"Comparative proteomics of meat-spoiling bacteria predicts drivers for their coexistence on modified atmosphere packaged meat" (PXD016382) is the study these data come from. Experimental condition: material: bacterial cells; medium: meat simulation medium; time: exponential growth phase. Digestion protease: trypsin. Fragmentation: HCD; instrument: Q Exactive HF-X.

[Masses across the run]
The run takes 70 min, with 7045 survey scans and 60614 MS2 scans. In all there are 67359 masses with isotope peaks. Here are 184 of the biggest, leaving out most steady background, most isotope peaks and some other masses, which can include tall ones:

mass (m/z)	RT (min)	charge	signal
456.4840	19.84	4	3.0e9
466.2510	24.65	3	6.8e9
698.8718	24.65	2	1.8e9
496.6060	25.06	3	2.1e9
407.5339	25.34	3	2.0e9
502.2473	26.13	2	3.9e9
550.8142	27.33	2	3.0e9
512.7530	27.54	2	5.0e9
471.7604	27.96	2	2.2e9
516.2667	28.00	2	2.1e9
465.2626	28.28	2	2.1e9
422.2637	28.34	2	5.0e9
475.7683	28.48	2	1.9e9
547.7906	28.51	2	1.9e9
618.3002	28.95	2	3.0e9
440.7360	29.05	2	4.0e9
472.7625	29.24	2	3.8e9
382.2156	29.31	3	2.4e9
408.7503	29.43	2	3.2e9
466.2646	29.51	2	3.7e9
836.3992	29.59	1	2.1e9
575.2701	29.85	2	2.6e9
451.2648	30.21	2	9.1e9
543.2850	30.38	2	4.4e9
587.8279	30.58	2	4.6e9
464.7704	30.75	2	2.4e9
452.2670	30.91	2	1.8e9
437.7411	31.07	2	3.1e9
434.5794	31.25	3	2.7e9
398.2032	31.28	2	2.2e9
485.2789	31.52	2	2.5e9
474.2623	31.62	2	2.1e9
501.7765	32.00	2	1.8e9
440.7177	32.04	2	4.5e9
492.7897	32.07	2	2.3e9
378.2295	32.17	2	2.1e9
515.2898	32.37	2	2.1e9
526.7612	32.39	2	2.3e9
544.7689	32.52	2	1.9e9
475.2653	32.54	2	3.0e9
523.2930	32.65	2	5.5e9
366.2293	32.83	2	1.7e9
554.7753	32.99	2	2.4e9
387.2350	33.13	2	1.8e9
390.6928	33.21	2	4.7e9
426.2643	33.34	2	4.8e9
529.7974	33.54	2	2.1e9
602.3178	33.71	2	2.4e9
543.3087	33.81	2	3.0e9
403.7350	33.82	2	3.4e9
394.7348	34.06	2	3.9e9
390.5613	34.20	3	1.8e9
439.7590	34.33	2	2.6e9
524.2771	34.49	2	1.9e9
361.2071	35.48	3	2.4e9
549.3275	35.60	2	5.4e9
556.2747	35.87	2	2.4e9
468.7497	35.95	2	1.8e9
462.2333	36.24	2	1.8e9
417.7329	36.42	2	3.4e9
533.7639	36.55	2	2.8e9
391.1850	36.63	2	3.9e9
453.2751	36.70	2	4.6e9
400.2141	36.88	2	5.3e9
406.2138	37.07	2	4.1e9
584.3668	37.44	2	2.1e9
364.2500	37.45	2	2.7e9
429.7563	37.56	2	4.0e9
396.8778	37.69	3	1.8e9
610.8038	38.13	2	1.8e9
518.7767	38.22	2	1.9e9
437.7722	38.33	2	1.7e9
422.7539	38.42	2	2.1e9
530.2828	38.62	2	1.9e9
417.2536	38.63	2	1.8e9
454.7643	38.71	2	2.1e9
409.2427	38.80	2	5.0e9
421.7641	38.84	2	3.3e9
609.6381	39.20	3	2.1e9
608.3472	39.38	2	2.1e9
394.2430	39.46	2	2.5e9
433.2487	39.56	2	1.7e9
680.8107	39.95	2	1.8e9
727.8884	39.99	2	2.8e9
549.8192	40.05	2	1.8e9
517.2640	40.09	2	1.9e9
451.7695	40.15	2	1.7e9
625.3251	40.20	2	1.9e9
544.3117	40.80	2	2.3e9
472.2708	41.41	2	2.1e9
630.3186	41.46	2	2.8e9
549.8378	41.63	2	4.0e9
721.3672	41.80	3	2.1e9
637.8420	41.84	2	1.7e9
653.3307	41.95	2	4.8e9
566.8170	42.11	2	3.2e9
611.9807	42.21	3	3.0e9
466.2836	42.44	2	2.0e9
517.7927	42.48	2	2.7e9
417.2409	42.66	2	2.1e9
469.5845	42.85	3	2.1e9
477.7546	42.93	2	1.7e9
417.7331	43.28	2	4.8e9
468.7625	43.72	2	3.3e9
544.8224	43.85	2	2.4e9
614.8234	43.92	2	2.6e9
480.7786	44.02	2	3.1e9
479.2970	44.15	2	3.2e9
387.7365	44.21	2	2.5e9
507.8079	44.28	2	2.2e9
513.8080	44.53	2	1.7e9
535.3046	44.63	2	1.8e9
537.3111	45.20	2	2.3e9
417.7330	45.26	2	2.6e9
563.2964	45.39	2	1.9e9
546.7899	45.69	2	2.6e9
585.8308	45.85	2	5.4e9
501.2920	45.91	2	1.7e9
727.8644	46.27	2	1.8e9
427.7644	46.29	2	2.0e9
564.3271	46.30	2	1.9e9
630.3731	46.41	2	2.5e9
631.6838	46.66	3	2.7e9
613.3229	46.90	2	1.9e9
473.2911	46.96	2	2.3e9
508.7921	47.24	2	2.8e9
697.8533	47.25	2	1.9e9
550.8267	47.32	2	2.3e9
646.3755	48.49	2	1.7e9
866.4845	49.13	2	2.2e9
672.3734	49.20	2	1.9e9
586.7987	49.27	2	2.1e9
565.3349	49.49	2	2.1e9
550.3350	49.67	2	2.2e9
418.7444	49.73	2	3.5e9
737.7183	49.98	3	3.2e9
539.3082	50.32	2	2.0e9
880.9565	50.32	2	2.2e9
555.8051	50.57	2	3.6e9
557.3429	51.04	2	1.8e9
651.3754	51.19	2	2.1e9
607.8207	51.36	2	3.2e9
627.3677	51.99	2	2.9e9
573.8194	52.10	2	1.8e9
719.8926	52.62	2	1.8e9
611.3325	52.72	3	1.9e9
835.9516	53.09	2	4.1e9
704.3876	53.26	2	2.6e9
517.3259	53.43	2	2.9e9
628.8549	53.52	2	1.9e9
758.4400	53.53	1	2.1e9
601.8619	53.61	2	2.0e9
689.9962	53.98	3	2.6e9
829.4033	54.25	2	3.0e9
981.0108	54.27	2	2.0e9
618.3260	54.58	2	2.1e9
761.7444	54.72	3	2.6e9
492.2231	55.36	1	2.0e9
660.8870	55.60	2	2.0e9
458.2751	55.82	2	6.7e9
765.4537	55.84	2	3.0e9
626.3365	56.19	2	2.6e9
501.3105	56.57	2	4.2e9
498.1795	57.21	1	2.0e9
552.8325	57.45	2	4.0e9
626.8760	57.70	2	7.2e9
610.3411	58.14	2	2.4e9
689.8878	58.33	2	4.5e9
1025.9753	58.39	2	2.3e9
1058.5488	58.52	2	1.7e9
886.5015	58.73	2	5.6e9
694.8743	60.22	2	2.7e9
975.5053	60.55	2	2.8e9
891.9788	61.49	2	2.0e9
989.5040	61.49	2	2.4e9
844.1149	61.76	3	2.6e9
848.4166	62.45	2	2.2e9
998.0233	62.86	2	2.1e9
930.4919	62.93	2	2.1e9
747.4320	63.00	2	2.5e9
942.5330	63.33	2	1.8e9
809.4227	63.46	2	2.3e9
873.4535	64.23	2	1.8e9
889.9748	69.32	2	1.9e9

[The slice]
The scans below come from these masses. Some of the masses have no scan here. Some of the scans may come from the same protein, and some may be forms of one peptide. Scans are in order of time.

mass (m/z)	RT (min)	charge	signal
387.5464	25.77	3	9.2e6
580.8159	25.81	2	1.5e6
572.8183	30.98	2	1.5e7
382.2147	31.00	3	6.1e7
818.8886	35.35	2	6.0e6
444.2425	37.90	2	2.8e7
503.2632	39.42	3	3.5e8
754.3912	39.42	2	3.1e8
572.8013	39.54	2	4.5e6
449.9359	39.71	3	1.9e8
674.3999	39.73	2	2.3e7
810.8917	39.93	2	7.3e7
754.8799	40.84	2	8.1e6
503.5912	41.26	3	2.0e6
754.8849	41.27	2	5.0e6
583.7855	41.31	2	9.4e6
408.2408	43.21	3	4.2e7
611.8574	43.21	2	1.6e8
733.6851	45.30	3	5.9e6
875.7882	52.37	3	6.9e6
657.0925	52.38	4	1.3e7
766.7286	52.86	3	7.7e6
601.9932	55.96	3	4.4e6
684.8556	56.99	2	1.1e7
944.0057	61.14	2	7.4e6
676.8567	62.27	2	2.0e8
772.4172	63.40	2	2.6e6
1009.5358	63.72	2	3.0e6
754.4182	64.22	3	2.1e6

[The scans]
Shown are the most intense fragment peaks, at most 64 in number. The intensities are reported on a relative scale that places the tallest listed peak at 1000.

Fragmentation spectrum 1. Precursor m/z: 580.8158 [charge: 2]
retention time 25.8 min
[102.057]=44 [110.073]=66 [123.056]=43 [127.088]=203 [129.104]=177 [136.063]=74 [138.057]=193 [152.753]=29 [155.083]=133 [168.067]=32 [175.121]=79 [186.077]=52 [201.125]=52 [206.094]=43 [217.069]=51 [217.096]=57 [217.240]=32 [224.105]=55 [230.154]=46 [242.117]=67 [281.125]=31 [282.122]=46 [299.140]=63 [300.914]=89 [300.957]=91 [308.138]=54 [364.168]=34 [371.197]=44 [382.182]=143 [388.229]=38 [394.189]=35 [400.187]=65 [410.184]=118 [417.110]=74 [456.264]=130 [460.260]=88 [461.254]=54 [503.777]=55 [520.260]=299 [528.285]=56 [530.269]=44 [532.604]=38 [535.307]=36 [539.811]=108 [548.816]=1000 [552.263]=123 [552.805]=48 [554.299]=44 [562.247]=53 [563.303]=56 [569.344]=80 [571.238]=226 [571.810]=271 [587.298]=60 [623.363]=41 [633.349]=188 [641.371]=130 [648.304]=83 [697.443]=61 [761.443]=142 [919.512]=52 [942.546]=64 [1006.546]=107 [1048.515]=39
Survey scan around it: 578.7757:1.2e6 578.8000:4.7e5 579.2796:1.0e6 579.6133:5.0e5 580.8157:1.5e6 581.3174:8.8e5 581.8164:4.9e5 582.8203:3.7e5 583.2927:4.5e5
Putative IDs:
1. GPSGTKLPM[+15.9949]TR 0.99
Protein: Class I SAM-dependent methyltransferase (C122C_1184, A0A9Q3XVE5)
Annotation: 127.09 = a2, 155.08 = b2, 175.12 = y1, 224.11 = b3-18, 242.12 = b3, 281.13 = b4-18, 299.14 = b4, 382.18 = b5-18, 400.19 = b5, 456.26 = y4-64, 460.26 = y8^2, 503.78 = y9^2, 520.26 = y4, 528.29 = b6, 548.82 = precursor-64^2, 569.34 = y5-64, 571.81 = precursor-18^2, 623.36 = b7-18, 633.35 = y5, 641.37 = b7, 697.44 = y6-64, 761.44 = y6, 919.51 = y8, 942.55 = y9-64, 1006.55 = y9

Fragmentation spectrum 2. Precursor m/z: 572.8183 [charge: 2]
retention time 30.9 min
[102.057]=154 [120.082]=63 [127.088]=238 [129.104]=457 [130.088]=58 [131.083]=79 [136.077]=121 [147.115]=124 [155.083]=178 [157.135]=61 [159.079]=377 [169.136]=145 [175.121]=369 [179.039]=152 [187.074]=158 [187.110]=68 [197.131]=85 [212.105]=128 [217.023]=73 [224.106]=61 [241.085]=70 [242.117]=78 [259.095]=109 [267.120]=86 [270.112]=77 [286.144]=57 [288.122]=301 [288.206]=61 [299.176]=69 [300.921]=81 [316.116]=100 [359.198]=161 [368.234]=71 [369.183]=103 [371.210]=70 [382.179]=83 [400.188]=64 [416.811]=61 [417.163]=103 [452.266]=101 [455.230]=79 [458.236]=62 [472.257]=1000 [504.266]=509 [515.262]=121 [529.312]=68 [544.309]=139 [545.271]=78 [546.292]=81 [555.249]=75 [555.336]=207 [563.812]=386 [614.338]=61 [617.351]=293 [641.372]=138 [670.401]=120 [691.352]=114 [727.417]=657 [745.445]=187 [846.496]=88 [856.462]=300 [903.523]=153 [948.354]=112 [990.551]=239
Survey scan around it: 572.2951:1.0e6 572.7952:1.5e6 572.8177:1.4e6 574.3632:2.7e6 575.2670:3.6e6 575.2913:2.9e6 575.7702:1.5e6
Against scan 1, this peptide measures about 15.99 Da lighter. Recurring here: scan 1's b2, b3, b5, b7 and y1. Shifted by that mass, divided by the ion's charge: that scan's y4 to 504.27, y5 to 617.35, y6 to 745.45, y8 to 903.52, y8^2 to 452.27.
Putative IDs:
1. GPSGTKLPMTR 0.99
Protein: Class I SAM-dependent methyltransferase (C122C_1184, A0A9Q3XVE5)
Annotation: 127.09 = a2, 155.08 = b2, 175.12 = y1, 224.11 = b3-18, 242.12 = b3, 382.18 = b5-18, 400.19 = b5, 452.27 = y8^2, 504.27 = y4, 544.31 = y10^2, 563.81 = precursor-18^2, 617.35 = y5, 641.37 = b7, 745.45 = y6, 846.50 = y7, 903.52 = y8, 990.55 = y9

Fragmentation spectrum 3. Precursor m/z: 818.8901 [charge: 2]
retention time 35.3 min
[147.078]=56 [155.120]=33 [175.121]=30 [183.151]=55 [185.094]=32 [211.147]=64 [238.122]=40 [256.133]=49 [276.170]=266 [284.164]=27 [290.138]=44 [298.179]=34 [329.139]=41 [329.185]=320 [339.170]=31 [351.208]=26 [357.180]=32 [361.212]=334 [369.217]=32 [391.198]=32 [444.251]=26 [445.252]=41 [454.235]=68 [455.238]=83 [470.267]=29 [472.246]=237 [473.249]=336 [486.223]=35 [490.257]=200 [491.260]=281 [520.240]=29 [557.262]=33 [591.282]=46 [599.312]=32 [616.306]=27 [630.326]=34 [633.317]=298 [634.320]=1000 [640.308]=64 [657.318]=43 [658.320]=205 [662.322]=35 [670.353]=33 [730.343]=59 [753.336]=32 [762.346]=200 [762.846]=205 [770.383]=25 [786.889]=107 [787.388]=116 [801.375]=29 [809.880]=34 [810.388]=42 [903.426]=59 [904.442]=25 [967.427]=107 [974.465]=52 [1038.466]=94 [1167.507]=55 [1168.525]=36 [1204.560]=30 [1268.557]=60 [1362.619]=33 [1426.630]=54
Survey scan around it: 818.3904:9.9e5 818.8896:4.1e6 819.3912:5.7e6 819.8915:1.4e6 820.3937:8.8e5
Putative IDs:
1. IPSATEAGM[+15.9949]TAAEDTR 0.99
Protein: Oleate hydratase (C122C_0395, A0ABM9V284)
Annotation: 175.12 = y1, 183.15 = a2, 211.15 = b2, 238.12 = internal-PSA-18, 256.13 = internal-PSA, 276.17 = y2, 298.18 = b3, 351.21 = b4-18, 357.18 = internal-PSAT, 369.22 = b4, 391.20 = y3, 470.27 = b5, 486.22 = internal-PSATE, 520.24 = y4, 557.26 = internal-PSATEA, 591.28 = y5, 599.31 = b6, 662.32 = y6, 670.35 = b7, 730.34 = y15-64^2, 753.34 = y15-18^2, 762.35 = y15^2, 762.85 = y15^2 13C, 786.89 = precursor-64^2, 787.39 = precursor-64^2 13C, 809.88 = precursor-18^2, 810.39 = precursor-18^2 13C, 903.43 = y9-64, 967.43 = y9, 974.47 = y10-64, 1038.47 = y10, 1167.51 = y11, 1204.56 = y12-64, 1268.56 = y12, 1426.63 = y14

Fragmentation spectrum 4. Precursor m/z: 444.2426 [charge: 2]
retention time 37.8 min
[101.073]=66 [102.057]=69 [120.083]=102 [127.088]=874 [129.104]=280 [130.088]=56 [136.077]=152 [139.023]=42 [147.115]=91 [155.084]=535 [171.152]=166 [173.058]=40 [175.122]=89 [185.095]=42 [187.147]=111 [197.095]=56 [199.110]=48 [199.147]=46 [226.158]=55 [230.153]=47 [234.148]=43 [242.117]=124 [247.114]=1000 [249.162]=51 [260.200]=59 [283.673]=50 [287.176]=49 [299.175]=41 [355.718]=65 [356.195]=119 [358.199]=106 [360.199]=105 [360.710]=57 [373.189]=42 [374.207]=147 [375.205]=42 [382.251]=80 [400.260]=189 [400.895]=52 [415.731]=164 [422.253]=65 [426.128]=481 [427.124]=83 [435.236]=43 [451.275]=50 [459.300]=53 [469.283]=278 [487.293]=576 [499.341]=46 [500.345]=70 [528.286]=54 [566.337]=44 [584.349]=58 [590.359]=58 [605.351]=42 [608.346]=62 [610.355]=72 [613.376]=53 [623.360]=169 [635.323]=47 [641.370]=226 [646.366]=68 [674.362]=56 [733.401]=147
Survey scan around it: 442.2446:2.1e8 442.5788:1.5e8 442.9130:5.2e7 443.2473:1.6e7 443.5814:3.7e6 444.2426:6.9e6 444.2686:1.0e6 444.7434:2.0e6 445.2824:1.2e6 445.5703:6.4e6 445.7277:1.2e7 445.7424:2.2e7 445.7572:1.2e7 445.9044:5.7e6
Compared with scan 2, the neutral mass is about 257.15 Da lighter. Shared peaks include that scan's b2, b3 and b7. Moved by the same mass, divided by the ion's charge: scan 2's y4 to 247.11 (y2 here), y5 to 360.20 (y3 here), y8 to 646.37 (y6 here), y9 to 733.40 (y7 here), y10^2 to 415.73 (y8^2 here).
Putative IDs:
1. GPSGTKLPM 0.95
Protein: Class I SAM-dependent methyltransferase (C122C_1184, A0A9Q3XVE5)
Annotation: 127.09 = a2, 155.08 = b2, 185.10 = internal-PS, 230.15 = internal-TK, 242.12 = b3, 247.11 = y2, 287.18 = internal-GTK, 358.20 = y7-18^2, 360.20 = y3, 360.71 = b8-18^2, 374.21 = internal-SGTK, 400.26 = internal-GTKL, 415.73 = y8^2, 435.24 = precursor-18^2, 528.29 = b6, 584.35 = internal-PSGTKL, 613.38 = a7, 623.36 = b7-18, 641.37 = b7, 646.37 = y6, 733.40 = y7

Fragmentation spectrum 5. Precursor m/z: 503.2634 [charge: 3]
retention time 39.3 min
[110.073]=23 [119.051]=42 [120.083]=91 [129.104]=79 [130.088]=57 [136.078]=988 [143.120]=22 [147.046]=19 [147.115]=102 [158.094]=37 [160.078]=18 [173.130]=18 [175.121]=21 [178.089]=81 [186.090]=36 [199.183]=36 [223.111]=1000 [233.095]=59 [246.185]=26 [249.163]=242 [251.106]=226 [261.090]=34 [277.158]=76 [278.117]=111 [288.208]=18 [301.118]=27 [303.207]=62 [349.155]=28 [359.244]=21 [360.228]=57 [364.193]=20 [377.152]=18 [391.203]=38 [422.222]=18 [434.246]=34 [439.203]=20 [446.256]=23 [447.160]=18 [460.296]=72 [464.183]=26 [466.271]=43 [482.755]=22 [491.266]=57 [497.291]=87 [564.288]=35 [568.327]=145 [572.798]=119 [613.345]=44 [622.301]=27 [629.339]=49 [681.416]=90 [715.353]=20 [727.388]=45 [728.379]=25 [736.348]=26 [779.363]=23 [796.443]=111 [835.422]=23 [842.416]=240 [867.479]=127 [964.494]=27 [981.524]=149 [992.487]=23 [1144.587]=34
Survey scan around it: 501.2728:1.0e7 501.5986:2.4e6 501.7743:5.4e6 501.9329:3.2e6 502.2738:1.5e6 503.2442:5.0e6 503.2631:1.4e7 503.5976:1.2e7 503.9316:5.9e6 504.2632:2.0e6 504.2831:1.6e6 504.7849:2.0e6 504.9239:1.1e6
Putative IDs:
1. SYIYNADIAHNVK 0.99
Protein: Class I SAM-dependent methyltransferase (C122C_1184, A0A9Q3XVE5)
Annotation: 110.07 = Imm-H, 129.10 = y1-18, 130.09 = y1-17, 136.08 = Imm-Y, 147.12 = y1, 158.09 = internal-NA-28, 186.09 = internal-NA, 223.11 = a2, 233.10 = b2-18, 246.19 = y2, 249.16 = internal-YI-28, 251.11 = b2, 277.16 = internal-YI, 278.12 = internal-YN, 301.12 = internal-NAD, 349.16 = internal-YNA, 360.23 = y3, 364.19 = b3, 391.20 = internal-IYN, 422.22 = internal-AHNV, 434.25 = y8^2, 464.18 = internal-YNAD, 482.76 = y9-17^2, 491.27 = y9^2, 497.29 = y4, 564.29 = y10-17^2, 568.33 = y5, 572.80 = y10^2, 629.34 = y11^2, 681.42 = y6, 796.44 = y7, 867.48 = y8, 964.49 = y9-17, 981.52 = y9, 1144.59 = y10

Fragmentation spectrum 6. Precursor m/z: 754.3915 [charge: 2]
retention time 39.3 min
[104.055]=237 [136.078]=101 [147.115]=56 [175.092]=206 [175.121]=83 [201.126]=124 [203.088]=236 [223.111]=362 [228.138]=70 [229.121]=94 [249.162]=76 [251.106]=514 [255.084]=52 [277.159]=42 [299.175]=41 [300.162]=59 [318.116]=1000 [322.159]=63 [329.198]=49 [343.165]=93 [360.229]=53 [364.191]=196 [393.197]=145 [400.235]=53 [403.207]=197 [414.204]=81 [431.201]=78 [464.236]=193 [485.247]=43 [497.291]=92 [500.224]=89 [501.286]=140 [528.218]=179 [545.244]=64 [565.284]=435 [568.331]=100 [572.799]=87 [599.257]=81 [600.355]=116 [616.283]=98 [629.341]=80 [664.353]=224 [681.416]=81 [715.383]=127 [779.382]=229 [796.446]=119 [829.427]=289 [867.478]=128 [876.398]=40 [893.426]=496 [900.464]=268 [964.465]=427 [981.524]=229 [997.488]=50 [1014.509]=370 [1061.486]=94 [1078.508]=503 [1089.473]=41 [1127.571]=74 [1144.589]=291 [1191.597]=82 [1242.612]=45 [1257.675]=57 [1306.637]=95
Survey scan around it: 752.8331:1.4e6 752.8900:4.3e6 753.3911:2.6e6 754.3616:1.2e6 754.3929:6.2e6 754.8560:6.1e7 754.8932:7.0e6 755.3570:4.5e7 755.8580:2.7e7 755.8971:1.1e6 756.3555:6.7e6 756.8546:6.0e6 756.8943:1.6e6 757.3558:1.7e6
The same neutral mass as scan 5, in a different charge state and at about the same time. Shared peaks include scan 5's y5, y6, y7, y8, y9, y10, y10^2 and y11^2.
Putative IDs:
1. SYIYNADIAHNVK 0.99
Protein: Class I SAM-dependent methyltransferase (C122C_1184, A0A9Q3XVE5)
Annotation: 136.08 = Imm-Y, 147.12 = y1, 223.11 = a2, 251.11 = b2, 300.16 = internal-ADI, 360.23 = y3, 364.19 = b3, 414.20 = internal-NADI, 497.29 = y4, 568.33 = y5, 572.80 = y10^2, 629.34 = y11^2, 681.42 = y6, 796.45 = y7, 867.48 = y8, 981.52 = y9, 1127.57 = y10-17, 1144.59 = y10, 1257.68 = y11
Probably mixed in: MADLNANDVTAAM[+15.9949]R (2+, m/z 754.85): 175.12 = y1, 203.09 = b2, 318.12 = b3, 322.16 = y2, 393.20 = y3, 431.20 = b4, 464.24 = y4, 545.24 = b5, 565.28 = y5, 616.28 = b6, 664.35 = y6, 779.38 = y7, 893.43 = y8, 964.47 = y9, 1078.51 = y10, 1191.60 = y11

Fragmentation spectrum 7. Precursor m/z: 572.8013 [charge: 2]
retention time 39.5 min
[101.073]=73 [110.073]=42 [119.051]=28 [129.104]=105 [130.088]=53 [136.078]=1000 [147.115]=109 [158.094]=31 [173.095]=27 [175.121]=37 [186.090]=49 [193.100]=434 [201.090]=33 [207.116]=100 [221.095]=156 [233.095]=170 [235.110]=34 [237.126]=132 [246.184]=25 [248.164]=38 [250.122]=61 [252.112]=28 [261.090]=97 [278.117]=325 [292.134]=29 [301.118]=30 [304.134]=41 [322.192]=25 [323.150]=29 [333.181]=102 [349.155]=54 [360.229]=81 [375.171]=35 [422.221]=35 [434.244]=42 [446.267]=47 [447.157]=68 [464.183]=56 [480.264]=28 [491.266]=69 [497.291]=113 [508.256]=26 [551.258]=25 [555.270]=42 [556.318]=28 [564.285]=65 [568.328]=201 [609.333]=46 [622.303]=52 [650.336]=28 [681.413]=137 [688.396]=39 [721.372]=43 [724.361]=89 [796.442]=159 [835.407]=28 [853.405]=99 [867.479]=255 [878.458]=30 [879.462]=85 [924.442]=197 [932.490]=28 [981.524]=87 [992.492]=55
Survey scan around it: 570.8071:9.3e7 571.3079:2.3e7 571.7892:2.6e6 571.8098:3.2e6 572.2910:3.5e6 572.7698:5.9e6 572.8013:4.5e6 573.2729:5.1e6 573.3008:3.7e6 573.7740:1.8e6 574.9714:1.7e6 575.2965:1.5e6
Compared with scan 5, the neutral mass is about 363.18 Da lighter. Shared peaks include that scan's y4, y5, y6, y7, y8, y8^2, y9 and y9^2.
Putative IDs:
1. YNADIAHNVK 0.99
Protein: Class I SAM-dependent methyltransferase (C122C_1184, A0A9Q3XVE5)
Annotation: 110.07 = Imm-H, 129.10 = y1-18, 130.09 = y1-17, 136.08 = Imm-Y, 147.12 = y1, 158.09 = internal-NA-28, 186.09 = internal-NA, 246.18 = y2, 250.12 = a2, 252.11 = internal-HN, 261.09 = b2-17, 278.12 = b2, 301.12 = internal-NAD, 322.19 = internal-IAH, 323.15 = internal-AHN, 349.16 = b3, 360.23 = y3, 422.22 = internal-AHNV, 434.24 = y8^2, 447.16 = b4-17, 464.18 = b4, 480.26 = y4-17, 491.27 = y9^2, 497.29 = y4, 564.29 = precursor-17^2, 568.33 = y5, 681.41 = y6, 796.44 = y7, 867.48 = y8, 981.52 = y9

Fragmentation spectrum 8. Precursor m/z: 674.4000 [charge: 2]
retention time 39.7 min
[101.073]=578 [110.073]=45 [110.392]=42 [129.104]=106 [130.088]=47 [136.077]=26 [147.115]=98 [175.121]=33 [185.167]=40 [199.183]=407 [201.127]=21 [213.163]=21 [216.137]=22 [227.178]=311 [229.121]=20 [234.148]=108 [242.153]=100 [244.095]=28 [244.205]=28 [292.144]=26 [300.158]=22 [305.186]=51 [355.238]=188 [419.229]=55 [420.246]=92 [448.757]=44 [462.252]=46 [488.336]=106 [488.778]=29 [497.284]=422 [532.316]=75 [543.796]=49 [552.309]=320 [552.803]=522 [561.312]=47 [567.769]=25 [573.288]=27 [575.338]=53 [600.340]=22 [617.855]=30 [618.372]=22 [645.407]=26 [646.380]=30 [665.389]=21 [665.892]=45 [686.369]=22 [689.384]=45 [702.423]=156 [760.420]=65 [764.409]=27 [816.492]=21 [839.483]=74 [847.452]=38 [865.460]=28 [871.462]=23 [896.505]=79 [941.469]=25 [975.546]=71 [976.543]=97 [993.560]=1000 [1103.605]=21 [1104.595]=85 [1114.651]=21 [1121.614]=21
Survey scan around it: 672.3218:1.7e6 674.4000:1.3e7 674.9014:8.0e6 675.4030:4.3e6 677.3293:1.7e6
Putative IDs:
1. LLQPGHGILNASK 0.99
Protein: Oleate hydratase (C122C_0395, A0ABM9V284)
Annotation: 101.07 = Imm-Q, 110.07 = Imm-H, 129.10 = y1-18, 130.09 = y1-17, 147.12 = y1, 199.18 = a2, 216.14 = y2-18, 227.18 = b2, 234.15 = y2, 242.15 = internal-LQ, 292.14 = internal-PGH, 305.19 = y3, 355.24 = b3, 419.23 = y4, 420.25 = y8^2, 448.76 = y9^2, 462.25 = internal-PGHGI, 497.28 = y10^2, 532.32 = y5, 552.31 = y11-18^2, 552.80 = y11-17^2, 561.31 = y11^2, 575.34 = internal-PGHGIL, 617.86 = y12^2, 645.41 = y6, 646.38 = b6, 665.39 = precursor-18^2, 665.89 = precursor-17^2, 686.37 = b7-17, 702.42 = y7, 839.48 = y8, 896.51 = y9, 975.55 = y10-18, 993.56 = y10, 1103.61 = y11-18, 1104.60 = y11-17, 1114.65 = b11, 1121.61 = y11

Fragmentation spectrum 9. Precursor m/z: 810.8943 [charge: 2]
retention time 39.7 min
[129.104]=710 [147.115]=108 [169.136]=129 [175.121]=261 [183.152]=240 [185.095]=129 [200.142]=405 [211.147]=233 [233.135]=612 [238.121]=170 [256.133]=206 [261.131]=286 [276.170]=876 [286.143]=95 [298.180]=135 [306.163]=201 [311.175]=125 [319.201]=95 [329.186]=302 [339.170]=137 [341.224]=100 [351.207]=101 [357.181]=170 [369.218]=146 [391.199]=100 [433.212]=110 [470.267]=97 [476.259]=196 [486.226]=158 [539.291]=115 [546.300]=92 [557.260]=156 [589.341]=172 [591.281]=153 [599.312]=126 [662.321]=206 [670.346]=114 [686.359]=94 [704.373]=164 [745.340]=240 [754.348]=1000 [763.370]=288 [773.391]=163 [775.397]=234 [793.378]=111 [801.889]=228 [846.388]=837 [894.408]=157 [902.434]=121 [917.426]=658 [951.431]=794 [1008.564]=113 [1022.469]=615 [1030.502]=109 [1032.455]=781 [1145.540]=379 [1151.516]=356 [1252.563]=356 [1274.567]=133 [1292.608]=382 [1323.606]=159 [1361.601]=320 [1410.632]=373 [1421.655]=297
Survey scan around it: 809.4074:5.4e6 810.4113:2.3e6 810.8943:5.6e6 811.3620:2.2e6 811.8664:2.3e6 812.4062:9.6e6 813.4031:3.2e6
Relative to scan 3, this peptide measures about 15.99 Da lighter. Recurring here: that scan's b5, b6, b7, y1, y2, y3, y5 and y6. Shifted by that mass: scan 3's y9 to 951.43, y10 to 1022.47, y11 to 1151.52, y12 to 1252.56, y14 to 1410.63.
Putative IDs:
1. IPSATEAGMTAAEDTR 0.99
Protein: Oleate hydratase (C122C_0395, A0ABM9V284)
Annotation: 175.12 = y1, 183.15 = a2, 185.10 = internal-PS, 211.15 = b2, 238.12 = internal-PSA-18, 256.13 = internal-PSA, 276.17 = y2, 298.18 = b3, 341.22 = a4, 351.21 = b4-18, 357.18 = internal-PSAT, 369.22 = b4, 391.20 = y3, 470.27 = b5, 486.23 = internal-PSATE, 557.26 = internal-PSATEA, 591.28 = y5, 599.31 = b6, 662.32 = y6, 670.35 = b7, 745.34 = y15-18^2, 754.35 = y15^2, 763.37 = y7, 801.89 = precursor-18^2, 894.41 = y8, 951.43 = y9, 1022.47 = y10, 1030.50 = b11, 1151.52 = y11, 1252.56 = y12, 1323.61 = y13, 1410.63 = y14
Probably mixed in: M[+15.9949]LSDEQESFGYATK (2+, m/z 811.37): 147.12 = y1, 261.13 = b2, 319.20 = y3, 539.29 = y5, 686.36 = y6, 773.39 = y7, 902.43 = y8, 1274.57 = y11, 1361.60 = y12

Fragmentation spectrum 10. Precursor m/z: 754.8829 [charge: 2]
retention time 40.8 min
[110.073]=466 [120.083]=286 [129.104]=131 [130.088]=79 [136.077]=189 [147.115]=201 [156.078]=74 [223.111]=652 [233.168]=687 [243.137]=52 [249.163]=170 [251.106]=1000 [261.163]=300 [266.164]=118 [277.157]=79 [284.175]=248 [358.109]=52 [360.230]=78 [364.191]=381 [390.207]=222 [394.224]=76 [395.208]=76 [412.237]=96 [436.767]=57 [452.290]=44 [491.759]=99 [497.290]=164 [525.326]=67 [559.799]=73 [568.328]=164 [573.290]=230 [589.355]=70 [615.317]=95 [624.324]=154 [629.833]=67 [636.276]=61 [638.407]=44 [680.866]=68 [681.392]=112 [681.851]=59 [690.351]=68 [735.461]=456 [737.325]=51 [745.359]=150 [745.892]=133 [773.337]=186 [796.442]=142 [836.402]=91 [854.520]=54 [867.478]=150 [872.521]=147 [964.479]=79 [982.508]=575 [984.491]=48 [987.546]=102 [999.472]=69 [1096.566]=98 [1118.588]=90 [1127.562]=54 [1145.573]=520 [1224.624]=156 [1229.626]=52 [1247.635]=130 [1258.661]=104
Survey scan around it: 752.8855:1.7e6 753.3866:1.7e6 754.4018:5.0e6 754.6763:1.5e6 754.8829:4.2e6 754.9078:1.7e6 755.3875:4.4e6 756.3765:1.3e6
Compared with scan 6, the neutral mass is about 0.98 Da heavier. Recurring here: that scan's b2, b3, y1, y3, y4, y5, y7 and y8. Shifted by that mass, divided by the ion's charge: scan 6's y9 to 982.51, y10 to 1145.57, y10^2 to 573.29, y11 to 1258.66, y11^2 to 629.83.
Putative IDs:
1. SYIYN[+0.9840]ADIAHNVK 0.99
Protein: Class I SAM-dependent methyltransferase (C122C_1184, A0A9Q3XVE5)
Annotation: 110.07 = Imm-H, 129.10 = y1-18, 130.09 = y1-17, 136.08 = Imm-Y, 147.12 = y1, 223.11 = a2, 249.16 = internal-YI-28, 251.11 = b2, 277.16 = internal-YI, 360.23 = y3, 364.19 = b3, 390.21 = y7-17^2, 491.76 = y9^2, 497.29 = y4, 568.33 = y5, 573.29 = y10^2, 629.83 = y11^2, 796.44 = y7, 867.48 = y8, 982.51 = y9, 1127.56 = y10-18, 1145.57 = y10, 1258.66 = y11

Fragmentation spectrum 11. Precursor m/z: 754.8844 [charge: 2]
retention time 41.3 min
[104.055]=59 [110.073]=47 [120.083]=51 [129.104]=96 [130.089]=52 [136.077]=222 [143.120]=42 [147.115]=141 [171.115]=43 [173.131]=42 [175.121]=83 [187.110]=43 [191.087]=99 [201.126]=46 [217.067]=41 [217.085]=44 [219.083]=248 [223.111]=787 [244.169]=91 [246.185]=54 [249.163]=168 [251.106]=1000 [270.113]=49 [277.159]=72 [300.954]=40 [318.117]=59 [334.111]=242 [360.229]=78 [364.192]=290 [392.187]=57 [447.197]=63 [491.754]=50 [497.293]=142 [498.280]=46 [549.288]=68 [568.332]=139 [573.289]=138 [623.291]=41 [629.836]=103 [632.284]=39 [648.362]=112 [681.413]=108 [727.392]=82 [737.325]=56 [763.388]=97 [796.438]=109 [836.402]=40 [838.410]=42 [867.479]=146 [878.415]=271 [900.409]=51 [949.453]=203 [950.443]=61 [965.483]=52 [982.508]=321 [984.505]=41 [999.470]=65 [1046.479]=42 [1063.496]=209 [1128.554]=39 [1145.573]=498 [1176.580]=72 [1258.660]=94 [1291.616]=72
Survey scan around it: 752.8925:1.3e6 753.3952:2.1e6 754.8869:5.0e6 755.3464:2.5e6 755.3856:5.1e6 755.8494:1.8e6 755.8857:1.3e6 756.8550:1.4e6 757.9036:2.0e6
The same precursor as scan 10 and at about the same time. Recurring here: scan 10's y7, y8, y9, y9^2, y10, y10^2, y11 and y11^2.
Putative IDs:
1. SYIYN[+0.9840]ADIAHNVK 0.99
Protein: Class I SAM-dependent methyltransferase (C122C_1184, A0A9Q3XVE5)
Annotation: 110.07 = Imm-H, 129.10 = y1-18, 130.09 = y1-17, 136.08 = Imm-Y, 147.12 = y1, 223.11 = a2, 246.19 = y2, 249.16 = internal-YI-28, 251.11 = b2, 277.16 = internal-YI, 360.23 = y3, 364.19 = b3, 392.19 = internal-IYN[+0.9840], 491.75 = y9^2, 497.29 = y4, 568.33 = y5, 573.29 = y10^2, 623.29 = b11-18^2, 629.84 = y11^2, 681.41 = y6, 796.44 = y7, 867.48 = y8, 965.48 = y9-17, 982.51 = y9, 1128.55 = y10-17, 1145.57 = y10, 1258.66 = y11

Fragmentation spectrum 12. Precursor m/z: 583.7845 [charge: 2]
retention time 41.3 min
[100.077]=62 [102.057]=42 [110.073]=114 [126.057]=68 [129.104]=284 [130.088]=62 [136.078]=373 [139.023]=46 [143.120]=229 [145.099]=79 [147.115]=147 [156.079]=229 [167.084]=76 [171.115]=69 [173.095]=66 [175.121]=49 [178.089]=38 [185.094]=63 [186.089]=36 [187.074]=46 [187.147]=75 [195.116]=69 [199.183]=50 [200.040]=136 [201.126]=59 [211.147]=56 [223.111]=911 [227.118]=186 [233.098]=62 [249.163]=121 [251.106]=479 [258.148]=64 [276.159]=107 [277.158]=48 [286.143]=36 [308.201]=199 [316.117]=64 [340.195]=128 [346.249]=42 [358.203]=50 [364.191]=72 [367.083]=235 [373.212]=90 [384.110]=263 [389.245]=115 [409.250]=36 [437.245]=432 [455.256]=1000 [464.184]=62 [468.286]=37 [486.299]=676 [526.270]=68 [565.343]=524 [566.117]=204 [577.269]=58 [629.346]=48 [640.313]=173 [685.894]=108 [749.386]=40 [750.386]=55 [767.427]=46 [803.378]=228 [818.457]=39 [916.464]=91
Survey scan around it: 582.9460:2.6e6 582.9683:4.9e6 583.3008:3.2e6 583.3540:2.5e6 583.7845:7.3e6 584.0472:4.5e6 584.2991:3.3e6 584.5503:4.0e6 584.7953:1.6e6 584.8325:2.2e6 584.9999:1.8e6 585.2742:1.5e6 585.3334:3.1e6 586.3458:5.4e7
Against scan 5, the neutral mass is about 341.21 Da lighter. Recurring here: that scan's b2 and b3. Shifted by that mass: that scan's y4 to 156.08 (y1 here), y5 to 227.12 (y2 here), y8 to 526.27 (y5 here), y9 to 640.31 (y6 here), y10 to 803.38 (y7 here).
Putative IDs:
1. SYIYNADIAH 0.99
Protein: Class I SAM-dependent methyltransferase (C122C_1184, A0A9Q3XVE5)
Annotation: 110.07 = Imm-H, 136.08 = Imm-Y, 156.08 = y1, 223.11 = a2, 227.12 = y2, 233.10 = b2-18, 251.11 = b2, 364.19 = b3, 464.18 = internal-YNAD, 526.27 = y5, 640.31 = y6, 803.38 = y7, 916.46 = y8

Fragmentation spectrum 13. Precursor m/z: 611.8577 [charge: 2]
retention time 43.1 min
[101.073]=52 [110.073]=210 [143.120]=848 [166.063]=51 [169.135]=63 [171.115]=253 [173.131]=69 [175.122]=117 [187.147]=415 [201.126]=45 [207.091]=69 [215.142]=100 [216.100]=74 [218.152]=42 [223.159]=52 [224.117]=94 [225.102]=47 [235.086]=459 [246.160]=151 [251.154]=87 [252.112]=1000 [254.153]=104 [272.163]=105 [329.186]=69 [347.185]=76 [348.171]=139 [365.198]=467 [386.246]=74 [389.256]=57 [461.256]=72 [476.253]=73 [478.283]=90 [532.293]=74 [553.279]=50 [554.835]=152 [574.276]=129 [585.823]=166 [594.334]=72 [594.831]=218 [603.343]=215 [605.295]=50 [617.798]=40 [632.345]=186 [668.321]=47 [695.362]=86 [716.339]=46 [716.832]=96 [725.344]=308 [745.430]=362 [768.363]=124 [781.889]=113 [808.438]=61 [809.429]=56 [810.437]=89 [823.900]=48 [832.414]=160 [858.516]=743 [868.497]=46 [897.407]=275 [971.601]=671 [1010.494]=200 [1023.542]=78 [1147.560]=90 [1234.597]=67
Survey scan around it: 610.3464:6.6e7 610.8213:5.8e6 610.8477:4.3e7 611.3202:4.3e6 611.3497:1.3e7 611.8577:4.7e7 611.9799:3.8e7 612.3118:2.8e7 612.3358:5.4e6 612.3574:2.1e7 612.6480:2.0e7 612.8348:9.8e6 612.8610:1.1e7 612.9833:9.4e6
Putative IDs:
1. NHLLLNEITR 0.99
Protein: Oleate hydratase (C122C_0395, A0ABM9V284)
Annotation: 110.07 = Imm-H, 175.12 = y1, 187.15 = internal-IT-28, 215.14 = internal-IT, 223.16 = internal-HL-28, 224.12 = a2, 235.09 = b2-17, 251.15 = internal-HL, 252.11 = b2, 347.19 = b3-18, 348.17 = b3-17, 365.20 = b3, 389.26 = y3, 461.26 = b4-17, 478.28 = b4, 554.84 = y9^2, 603.34 = precursor-17^2, 632.35 = y5, 745.43 = y6, 858.52 = y7, 971.60 = y8
Probably mixed in: GITINTSHIEYETEAR (3+, m/z 611.98): 171.12 = b2, 246.16 = y2, 272.16 = b3, 476.25 = y4, 605.30 = y5, 768.36 = y6, 897.41 = y7, 1010.49 = y8, 1147.56 = y9

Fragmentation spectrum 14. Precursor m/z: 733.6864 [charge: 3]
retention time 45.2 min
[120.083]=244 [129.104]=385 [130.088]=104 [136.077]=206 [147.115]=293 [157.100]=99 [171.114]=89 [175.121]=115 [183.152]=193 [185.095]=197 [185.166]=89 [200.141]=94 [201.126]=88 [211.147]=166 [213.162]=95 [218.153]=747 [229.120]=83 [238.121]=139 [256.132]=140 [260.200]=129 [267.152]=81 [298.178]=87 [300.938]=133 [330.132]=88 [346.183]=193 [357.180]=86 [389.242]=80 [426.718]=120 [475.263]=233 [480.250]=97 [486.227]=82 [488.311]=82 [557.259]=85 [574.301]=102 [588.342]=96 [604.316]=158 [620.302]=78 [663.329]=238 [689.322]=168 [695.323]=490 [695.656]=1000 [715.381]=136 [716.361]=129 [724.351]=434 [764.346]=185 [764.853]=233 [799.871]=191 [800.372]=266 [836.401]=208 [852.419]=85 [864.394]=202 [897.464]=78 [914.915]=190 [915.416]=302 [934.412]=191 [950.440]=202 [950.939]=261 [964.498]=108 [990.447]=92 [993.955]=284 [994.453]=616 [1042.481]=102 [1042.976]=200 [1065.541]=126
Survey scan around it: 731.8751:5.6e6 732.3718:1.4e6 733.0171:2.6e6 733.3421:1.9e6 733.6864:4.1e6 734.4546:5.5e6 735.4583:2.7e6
Putative IDs:
1. IPSATEAGMTAAEDTRDFDAK isolated at M+2 0.99
Protein: Oleate hydratase (C122C_0395, A0ABM9V284)
Annotation: 120.08 = Imm-F, 129.10 = y1-18, 130.09 = y1-17, 147.12 = y1, 183.15 = a2, 200.14 = y2-18, 201.13 = y2-17, 211.15 = b2, 218.15 = y2, 238.12 = internal-PSA-18, 256.13 = internal-PSA, 298.18 = b3, 357.18 = internal-PSAT, 426.72 = y7^2, 480.25 = y4, 486.23 = internal-PSATE, 695.32 = y20^3, 695.66 = y20^3 13C, 764.35 = y14^2, 764.85 = y14^2 13C, 799.87 = y15^2, 800.37 = y15^2 13C, 852.42 = y7, 864.39 = y16^2, 914.92 = y17^2, 915.42 = y17^2 13C, 950.44 = y18^2, 950.94 = y18^2 13C, 990.45 = b19^2, 993.96 = y19^2, 994.45 = y19^2 13C, 1042.48 = y20^2, 1042.98 = y20^2 13C

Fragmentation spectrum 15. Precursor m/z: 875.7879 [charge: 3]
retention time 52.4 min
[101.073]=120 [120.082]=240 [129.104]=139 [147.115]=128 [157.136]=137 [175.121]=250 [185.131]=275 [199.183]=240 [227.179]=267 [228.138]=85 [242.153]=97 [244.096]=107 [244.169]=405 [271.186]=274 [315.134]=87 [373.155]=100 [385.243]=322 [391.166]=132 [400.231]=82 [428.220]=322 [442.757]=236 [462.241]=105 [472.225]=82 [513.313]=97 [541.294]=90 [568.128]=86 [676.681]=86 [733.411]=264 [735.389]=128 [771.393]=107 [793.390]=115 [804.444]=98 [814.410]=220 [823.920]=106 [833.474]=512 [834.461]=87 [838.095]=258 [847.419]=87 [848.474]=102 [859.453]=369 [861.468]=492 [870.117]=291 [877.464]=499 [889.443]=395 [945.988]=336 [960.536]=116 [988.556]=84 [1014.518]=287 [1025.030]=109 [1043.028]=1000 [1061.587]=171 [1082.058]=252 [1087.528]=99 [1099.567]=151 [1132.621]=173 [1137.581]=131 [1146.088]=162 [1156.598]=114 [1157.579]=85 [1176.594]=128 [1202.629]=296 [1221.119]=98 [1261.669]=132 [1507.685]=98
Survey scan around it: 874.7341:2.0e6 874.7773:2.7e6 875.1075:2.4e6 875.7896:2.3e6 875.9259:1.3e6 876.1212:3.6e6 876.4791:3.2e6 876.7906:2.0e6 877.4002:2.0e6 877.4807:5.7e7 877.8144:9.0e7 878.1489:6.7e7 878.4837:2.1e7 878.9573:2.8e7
Putative IDs:
1. IAENIGHIMTSSMQIDDVEPLRR 0.99
Protein: Class I SAM-dependent methyltransferase (C122C_1184, A0A9Q3XVE5)
Annotation: 101.07 = Imm-Q, 157.14 = a2, 175.12 = y1, 185.13 = b2, 271.19 = y4^2, 315.13 = internal-AEN, 385.24 = y6^2, 428.22 = b4, 442.76 = y7^2, 735.39 = b7, 771.39 = y20^3, 814.41 = y21^3, 823.92 = y14^2, 838.10 = y22^3, 848.47 = b8, 870.12 = precursor-17^3, 889.44 = y15^2, 945.99 = y16^2, 1014.52 = y17^2, 1043.03 = y18^2, 1099.57 = y19^2, 1156.60 = y20^2, 1221.12 = y21^2

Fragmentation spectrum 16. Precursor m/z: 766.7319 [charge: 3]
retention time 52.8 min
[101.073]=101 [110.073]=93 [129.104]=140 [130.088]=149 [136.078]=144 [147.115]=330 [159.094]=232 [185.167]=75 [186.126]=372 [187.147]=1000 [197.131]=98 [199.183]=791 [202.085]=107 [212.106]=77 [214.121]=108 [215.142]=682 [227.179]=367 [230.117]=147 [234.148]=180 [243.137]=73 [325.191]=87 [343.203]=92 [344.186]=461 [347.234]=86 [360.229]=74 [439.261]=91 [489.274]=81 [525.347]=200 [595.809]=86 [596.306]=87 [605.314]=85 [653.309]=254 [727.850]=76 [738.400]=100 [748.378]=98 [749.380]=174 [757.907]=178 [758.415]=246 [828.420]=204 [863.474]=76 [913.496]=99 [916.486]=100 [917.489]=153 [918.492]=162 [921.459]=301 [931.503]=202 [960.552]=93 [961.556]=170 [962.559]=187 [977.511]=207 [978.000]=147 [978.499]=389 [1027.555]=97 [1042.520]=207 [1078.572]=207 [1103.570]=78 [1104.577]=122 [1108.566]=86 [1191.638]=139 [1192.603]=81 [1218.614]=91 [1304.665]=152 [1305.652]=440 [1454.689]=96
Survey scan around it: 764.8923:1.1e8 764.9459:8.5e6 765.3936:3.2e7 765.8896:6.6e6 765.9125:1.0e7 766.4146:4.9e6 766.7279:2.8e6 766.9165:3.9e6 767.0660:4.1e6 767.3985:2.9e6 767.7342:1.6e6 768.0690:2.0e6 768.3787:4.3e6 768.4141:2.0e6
Putative IDs:
1. TLEIWTENFHHVSEEVISK 0.90
Protein: Class I SAM-dependent methyltransferase (C122C_1184, A0A9Q3XVE5)
Annotation: 110.07 = Imm-H, 129.10 = y1-18, 130.09 = y1-17, 147.12 = y1, 159.09 = Imm-W, 187.15 = a2, 197.13 = b2-18, 215.14 = b2, 234.15 = y2, 344.19 = b3, 347.23 = y3, 439.26 = b4-18, 828.42 = y14^2, 921.46 = y15^2, 978.00 = y16^2, 1027.56 = y9, 1042.52 = y17^2

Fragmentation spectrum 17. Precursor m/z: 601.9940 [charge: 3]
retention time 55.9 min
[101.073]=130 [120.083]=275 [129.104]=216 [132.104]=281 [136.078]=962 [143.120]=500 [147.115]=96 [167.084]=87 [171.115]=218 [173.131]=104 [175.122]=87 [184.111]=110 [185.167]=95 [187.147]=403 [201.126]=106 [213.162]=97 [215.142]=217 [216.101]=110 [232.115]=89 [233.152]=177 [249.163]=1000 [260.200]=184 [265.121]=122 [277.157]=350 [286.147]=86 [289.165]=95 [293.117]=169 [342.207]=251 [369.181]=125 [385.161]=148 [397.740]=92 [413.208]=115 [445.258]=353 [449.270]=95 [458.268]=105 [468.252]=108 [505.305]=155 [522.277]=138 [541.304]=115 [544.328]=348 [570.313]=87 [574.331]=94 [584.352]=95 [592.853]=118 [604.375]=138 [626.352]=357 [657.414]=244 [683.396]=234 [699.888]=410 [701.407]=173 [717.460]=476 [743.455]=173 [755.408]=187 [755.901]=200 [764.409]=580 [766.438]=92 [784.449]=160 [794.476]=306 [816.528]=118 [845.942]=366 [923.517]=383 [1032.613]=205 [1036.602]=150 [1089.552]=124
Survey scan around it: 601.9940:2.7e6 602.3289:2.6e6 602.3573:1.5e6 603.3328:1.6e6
Putative IDs:
1. IYEFSQIEHLVGVNR 0.99
Protein: Oleate hydratase (C122C_0395, A0ABM9V284)
Annotation: 101.07 = Imm-Q, 120.08 = Imm-F, 136.08 = Imm-Y, 175.12 = y1, 185.17 = internal-LV-28, 213.16 = internal-LV, 216.10 = internal-SQ, 249.16 = a2, 265.12 = internal-YE-28, 277.16 = b2, 289.17 = y2, 293.12 = internal-YE, 397.74 = y7^2, 445.26 = y4, 544.33 = y5, 626.35 = y11^2, 657.41 = y6, 699.89 = y12^2, 755.41 = y13-18^2, 755.90 = y13-17^2, 764.41 = y13^2, 794.48 = y7, 845.94 = y14^2, 923.52 = y8, 1036.60 = y9

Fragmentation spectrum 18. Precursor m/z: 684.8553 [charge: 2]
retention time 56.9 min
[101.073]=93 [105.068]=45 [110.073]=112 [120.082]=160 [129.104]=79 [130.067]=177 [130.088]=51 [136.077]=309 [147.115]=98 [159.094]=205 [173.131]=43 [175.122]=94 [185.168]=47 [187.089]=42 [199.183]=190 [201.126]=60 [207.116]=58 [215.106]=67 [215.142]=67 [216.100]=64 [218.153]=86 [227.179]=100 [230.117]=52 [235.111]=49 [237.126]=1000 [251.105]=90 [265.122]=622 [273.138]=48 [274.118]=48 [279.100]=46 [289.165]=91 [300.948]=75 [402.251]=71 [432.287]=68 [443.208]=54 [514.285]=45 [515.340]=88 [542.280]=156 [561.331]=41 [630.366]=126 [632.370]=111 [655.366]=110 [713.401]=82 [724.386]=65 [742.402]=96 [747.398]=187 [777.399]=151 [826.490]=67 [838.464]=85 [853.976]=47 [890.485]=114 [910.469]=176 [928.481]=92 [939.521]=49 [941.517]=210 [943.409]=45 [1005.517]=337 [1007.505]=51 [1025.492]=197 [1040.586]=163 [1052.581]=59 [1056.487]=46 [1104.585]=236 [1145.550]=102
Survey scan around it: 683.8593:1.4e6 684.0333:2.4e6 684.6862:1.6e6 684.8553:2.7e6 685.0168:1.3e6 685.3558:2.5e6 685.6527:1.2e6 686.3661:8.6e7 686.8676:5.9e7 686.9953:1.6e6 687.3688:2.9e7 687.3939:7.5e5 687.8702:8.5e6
Putative IDs:
1. TYVDLM[+15.9949]DLLNR 0.99
Protein: Oleate hydratase (C122C_0395, A0ABM9V284)
Annotation: 136.08 = Imm-Y, 175.12 = y1, 199.18 = internal-LL-28, 215.11 = internal-VD, 227.18 = internal-LL, 237.13 = a2, 265.12 = b2, 289.17 = y2, 402.25 = y3, 515.34 = y4, 630.37 = y5, 713.40 = y6-64, 777.40 = y6, 826.49 = y7-64, 890.49 = y7, 941.52 = y8-64, 1005.52 = y8, 1040.59 = y9-64, 1104.59 = y9

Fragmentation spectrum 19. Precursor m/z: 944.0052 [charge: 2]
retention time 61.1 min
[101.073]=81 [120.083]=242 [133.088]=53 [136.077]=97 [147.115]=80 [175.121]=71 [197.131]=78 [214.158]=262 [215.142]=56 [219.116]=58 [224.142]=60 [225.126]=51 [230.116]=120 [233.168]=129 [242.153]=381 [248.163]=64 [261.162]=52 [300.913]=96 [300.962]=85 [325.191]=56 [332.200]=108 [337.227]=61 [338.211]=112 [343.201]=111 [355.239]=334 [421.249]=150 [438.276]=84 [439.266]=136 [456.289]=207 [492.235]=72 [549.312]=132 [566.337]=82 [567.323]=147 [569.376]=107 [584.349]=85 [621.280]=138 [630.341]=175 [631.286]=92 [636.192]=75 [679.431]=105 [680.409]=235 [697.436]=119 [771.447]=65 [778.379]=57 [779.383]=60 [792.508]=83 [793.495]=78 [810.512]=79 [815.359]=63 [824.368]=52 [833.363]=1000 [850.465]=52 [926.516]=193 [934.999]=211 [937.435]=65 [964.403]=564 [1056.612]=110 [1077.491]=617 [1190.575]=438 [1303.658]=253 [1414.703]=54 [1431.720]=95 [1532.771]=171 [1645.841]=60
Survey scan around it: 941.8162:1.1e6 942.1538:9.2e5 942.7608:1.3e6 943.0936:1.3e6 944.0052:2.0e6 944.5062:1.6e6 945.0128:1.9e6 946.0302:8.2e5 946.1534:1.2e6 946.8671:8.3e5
Putative IDs:
1. QLLTQLILMPDEDETK 0.99
Protein: Oleate hydratase (C122C_0395, A0ABM9V284)
Annotation: 101.07 = a1, 147.12 = y1, 197.13 = internal-LT-18, 214.16 = a2, 215.14 = internal-LT, 224.14 = b2-18, 225.13 = b2-17, 230.12 = internal-TQ, 242.15 = b2, 248.16 = y2, 325.19 = internal-LTQ-18, 337.23 = b3-18, 338.21 = b3-17, 343.20 = internal-LTQ, 355.24 = b3, 438.28 = b4-18, 456.29 = b4, 492.24 = y4, 566.34 = b5-18, 567.32 = b5-17, 584.35 = b5, 621.28 = y5, 680.41 = b6-17, 697.44 = b6, 792.51 = b7-18, 793.50 = b7-17, 810.51 = b7, 815.36 = y7-18, 833.36 = y7, 935.00 = precursor-18^2, 964.40 = y8, 1077.49 = y9, 1190.58 = y10, 1303.66 = y11, 1414.70 = y12-17, 1431.72 = y12, 1532.77 = y13

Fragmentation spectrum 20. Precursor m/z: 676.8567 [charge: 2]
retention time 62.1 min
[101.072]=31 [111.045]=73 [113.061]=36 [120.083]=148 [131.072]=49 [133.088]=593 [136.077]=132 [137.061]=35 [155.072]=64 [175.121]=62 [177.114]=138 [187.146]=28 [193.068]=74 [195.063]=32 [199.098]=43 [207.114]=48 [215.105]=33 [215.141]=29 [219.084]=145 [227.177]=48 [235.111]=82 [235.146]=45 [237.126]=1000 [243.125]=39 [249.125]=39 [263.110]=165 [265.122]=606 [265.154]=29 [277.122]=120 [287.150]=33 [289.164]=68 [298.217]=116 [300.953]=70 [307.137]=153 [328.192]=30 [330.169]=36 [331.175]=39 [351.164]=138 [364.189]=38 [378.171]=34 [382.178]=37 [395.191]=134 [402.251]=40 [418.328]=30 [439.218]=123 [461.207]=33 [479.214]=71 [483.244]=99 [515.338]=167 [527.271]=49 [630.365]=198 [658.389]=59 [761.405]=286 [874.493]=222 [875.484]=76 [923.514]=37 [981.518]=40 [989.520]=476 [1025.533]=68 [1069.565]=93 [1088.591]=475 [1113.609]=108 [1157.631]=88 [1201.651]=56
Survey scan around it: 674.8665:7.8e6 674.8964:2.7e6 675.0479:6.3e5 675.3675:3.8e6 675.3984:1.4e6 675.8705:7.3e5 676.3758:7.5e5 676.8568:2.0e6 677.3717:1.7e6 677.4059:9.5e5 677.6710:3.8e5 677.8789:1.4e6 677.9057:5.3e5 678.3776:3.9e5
Relative to scan 18, this peptide measures about 16.00 Da lighter. The peaks in common include that scan's b2, y1, y2, y3, y4 and y5. Moved by the same mass: that scan's y6 to 761.41, y7 to 874.49, y8 to 989.52, y9 to 1088.59.
Putative IDs:
1. TYVDLMDLLNR 0.99
Protein: Oleate hydratase (C122C_0395, A0ABM9V284)
Annotation: 136.08 = Imm-Y, 175.12 = y1, 215.11 = internal-VD, 227.18 = internal-LL, 237.13 = a2, 265.12 = b2, 289.16 = y2, 328.19 = internal-VDL, 364.19 = b3, 378.17 = internal-YVD, 402.25 = y3, 461.21 = b4-18, 515.34 = y4, 630.37 = y5, 761.41 = y6, 874.49 = y7, 989.52 = y8, 1088.59 = y9

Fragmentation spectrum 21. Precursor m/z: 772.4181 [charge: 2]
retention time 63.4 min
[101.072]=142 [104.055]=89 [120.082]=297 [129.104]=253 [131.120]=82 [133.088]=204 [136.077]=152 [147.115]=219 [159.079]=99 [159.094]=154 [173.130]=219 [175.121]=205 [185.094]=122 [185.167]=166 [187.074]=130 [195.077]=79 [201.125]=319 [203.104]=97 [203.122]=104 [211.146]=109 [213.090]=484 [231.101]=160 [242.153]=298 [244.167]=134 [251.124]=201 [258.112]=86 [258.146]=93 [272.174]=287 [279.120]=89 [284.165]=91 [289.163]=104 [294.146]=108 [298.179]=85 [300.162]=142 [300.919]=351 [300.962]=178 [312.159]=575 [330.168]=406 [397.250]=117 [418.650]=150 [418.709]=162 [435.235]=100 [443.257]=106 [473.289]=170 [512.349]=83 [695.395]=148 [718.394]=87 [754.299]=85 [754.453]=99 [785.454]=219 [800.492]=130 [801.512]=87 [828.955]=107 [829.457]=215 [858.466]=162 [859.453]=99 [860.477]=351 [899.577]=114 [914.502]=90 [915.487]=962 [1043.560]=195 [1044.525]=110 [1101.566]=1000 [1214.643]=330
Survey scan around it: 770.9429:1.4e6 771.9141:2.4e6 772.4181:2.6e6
Putative IDs:
1. ETVIWGYFLYPR 0.90
Protein: Oleate hydratase (C122C_0395, A0ABM9V284)
Annotation: 120.08 = Imm-F, 136.08 = Imm-Y, 159.09 = Imm-W, 173.13 = internal-TV-28, 175.12 = y1, 201.13 = internal-TV, 203.10 = a2, 213.09 = b2-18, 231.10 = b2, 272.17 = y2, 312.16 = b3-18, 330.17 = b3, 435.24 = y3, 443.26 = b4, 695.40 = y5, 858.47 = y6, 915.49 = y7, 1101.57 = y8, 1214.64 = y9

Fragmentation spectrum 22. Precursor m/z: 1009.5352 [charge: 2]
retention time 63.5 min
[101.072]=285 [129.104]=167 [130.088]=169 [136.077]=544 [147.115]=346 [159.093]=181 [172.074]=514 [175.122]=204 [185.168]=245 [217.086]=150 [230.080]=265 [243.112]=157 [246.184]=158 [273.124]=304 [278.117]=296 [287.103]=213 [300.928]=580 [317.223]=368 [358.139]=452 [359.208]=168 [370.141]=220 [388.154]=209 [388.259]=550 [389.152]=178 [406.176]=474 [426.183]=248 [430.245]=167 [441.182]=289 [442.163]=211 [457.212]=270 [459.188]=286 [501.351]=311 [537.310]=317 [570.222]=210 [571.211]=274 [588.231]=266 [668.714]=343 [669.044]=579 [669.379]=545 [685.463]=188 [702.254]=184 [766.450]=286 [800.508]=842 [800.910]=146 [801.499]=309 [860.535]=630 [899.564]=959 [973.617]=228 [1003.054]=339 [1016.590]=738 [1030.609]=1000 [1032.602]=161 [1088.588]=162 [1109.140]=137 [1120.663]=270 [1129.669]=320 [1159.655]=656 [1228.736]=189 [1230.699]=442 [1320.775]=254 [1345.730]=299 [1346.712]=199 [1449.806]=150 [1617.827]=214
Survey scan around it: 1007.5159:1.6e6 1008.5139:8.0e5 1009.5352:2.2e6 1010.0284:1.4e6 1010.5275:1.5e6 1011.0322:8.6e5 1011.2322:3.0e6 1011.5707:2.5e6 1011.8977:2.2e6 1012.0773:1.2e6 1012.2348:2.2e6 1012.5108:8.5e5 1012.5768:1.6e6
Putative IDs:
1. YNQYESIM[+15.9949]LPLINYLK 0.99
Protein: Oleate hydratase (C122C_0395, A0ABM9V284)
Annotation: 101.07 = Imm-Q, 129.10 = y1-18, 130.09 = y1-17, 136.08 = Imm-Y, 147.12 = y1, 278.12 = b2, 389.15 = b3-17, 406.18 = b3, 537.31 = y4, 860.54 = y7, 973.62 = y8, 1120.66 = y9, 1320.78 = y11, 1449.81 = y12

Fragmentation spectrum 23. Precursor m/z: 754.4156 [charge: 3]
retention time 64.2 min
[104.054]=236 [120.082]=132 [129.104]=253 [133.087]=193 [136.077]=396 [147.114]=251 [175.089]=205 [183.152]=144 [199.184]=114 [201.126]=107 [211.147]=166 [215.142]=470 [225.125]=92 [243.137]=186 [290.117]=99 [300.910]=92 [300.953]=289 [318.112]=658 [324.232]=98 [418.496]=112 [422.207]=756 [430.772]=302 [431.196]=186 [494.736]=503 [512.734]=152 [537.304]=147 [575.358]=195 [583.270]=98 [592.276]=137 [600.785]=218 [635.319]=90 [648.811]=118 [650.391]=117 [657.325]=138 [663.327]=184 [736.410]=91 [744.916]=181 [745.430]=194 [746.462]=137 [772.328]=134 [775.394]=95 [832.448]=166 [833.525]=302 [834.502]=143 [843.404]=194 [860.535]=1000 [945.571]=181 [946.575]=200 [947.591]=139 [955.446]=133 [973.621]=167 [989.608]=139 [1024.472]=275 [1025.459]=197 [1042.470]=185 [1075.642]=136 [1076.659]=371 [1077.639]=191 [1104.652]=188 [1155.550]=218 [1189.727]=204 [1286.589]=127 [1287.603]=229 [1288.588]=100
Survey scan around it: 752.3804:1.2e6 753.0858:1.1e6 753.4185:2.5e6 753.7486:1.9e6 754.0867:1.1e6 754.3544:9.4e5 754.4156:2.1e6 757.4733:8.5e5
Putative IDs:
1. TRYNQYESIMLPLINYLK isolated at M+2 0.99
Protein: Oleate hydratase (C122C_0395, A0ABM9V284)
Annotation: 104.05 = Imm-M, 129.10 = y1-18, 136.08 = Imm-Y, 147.11 = y1, 324.23 = internal-LPL, 430.77 = y7^2, 512.73 = b8-18^2, 537.30 = y4, 650.39 = y5, 663.33 = b5, 746.46 = y6-17, 860.54 = y7, 955.45 = b7, 973.62 = y8, 1024.47 = b8-18, 1025.46 = b8-17, 1042.47 = b8, 1104.65 = y9, 1155.55 = b9, 1286.59 = b10, 1287.60 = b10 13C

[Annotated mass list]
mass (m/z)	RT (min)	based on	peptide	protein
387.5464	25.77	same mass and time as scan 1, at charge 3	GPSGTKLPM[+15.9949]TR	Class I SAM-dependent methyltransferase (A0A9Q3XVE5)
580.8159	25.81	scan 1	GPSGTKLPM[+15.9949]TR	Class I SAM-dependent methyltransferase (A0A9Q3XVE5)
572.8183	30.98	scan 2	GPSGTKLPMTR	Class I SAM-dependent methyltransferase (A0A9Q3XVE5)
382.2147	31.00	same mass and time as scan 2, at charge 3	GPSGTKLPMTR	Class I SAM-dependent methyltransferase (A0A9Q3XVE5)
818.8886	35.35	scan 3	IPSATEAGM[+15.9949]TAAEDTR	Oleate hydratase (A0ABM9V284)
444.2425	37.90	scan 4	GPSGTKLPM	Class I SAM-dependent methyltransferase (A0A9Q3XVE5)
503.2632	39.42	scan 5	SYIYNADIAHNVK	Class I SAM-dependent methyltransferase (A0A9Q3XVE5)
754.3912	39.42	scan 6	SYIYNADIAHNVK	Class I SAM-dependent methyltransferase (A0A9Q3XVE5)
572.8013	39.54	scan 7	YNADIAHNVK	Class I SAM-dependent methyltransferase (A0A9Q3XVE5)
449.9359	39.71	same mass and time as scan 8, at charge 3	LLQPGHGILNASK	Oleate hydratase (A0ABM9V284)
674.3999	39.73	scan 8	LLQPGHGILNASK	Oleate hydratase (A0ABM9V284)
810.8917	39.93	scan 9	IPSATEAGMTAAEDTR	Oleate hydratase (A0ABM9V284)
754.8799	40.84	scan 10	SYIYN[+0.9840]ADIAHNVK	Class I SAM-dependent methyltransferase (A0A9Q3XVE5)
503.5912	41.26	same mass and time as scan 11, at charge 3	SYIYN[+0.9840]ADIAHNVK	Class I SAM-dependent methyltransferase (A0A9Q3XVE5)
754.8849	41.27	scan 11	SYIYN[+0.9840]ADIAHNVK	Class I SAM-dependent methyltransferase (A0A9Q3XVE5)
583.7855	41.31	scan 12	SYIYNADIAH	Class I SAM-dependent methyltransferase (A0A9Q3XVE5)
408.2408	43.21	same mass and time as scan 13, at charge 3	NHLLLNEITR	Oleate hydratase (A0ABM9V284)
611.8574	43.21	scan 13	NHLLLNEITR	Oleate hydratase (A0ABM9V284)
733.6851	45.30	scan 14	IPSATEAGMTAAEDTRDFDAK isolated at M+2	Oleate hydratase (A0ABM9V284)
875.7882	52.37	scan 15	IAENIGHIMTSSMQIDDVEPLRR	Class I SAM-dependent methyltransferase (A0A9Q3XVE5)
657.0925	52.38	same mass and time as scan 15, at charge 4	IAENIGHIMTSSMQIDDVEPLRR	Class I SAM-dependent methyltransferase (A0A9Q3XVE5)
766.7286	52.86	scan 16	TLEIWTENFHHVSEEVISK	Class I SAM-dependent methyltransferase (A0A9Q3XVE5)
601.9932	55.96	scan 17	IYEFSQIEHLVGVNR	Oleate hydratase (A0ABM9V284)
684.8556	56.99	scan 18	TYVDLM[+15.9949]DLLNR	Oleate hydratase (A0ABM9V284)
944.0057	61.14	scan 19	QLLTQLILMPDEDETK	Oleate hydratase (A0ABM9V284)
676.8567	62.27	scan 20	TYVDLMDLLNR	Oleate hydratase (A0ABM9V284)
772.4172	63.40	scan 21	ETVIWGYFLYPR	Oleate hydratase (A0ABM9V284)
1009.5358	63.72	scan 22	YNQYESIM[+15.9949]LPLINYLK	Oleate hydratase (A0ABM9V284)
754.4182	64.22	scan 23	TRYNQYESIMLPLINYLK isolated at M+2	Oleate hydratase (A0ABM9V284)

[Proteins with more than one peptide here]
- Scans 1, 2, 4, 5, 6, 7, 10, 11, 12, 15 and 16: 7 peptides of Class I SAM-dependent methyltransferase (C122C_1184, A0A9Q3XVE5). These scans cover residues 295-317, 322-340 and 375-398 of its 398 residues.
- Scans 3, 8, 9, 13, 14, 17, 18, 19, 20, 21, 22 and 23: 10 peptides of Oleate hydratase (C122C_0395, A0ABM9V284). These scans cover residues 81-112, 121-133, 142-157, 205-237, 356-365 and 411-422 of its 564 residues.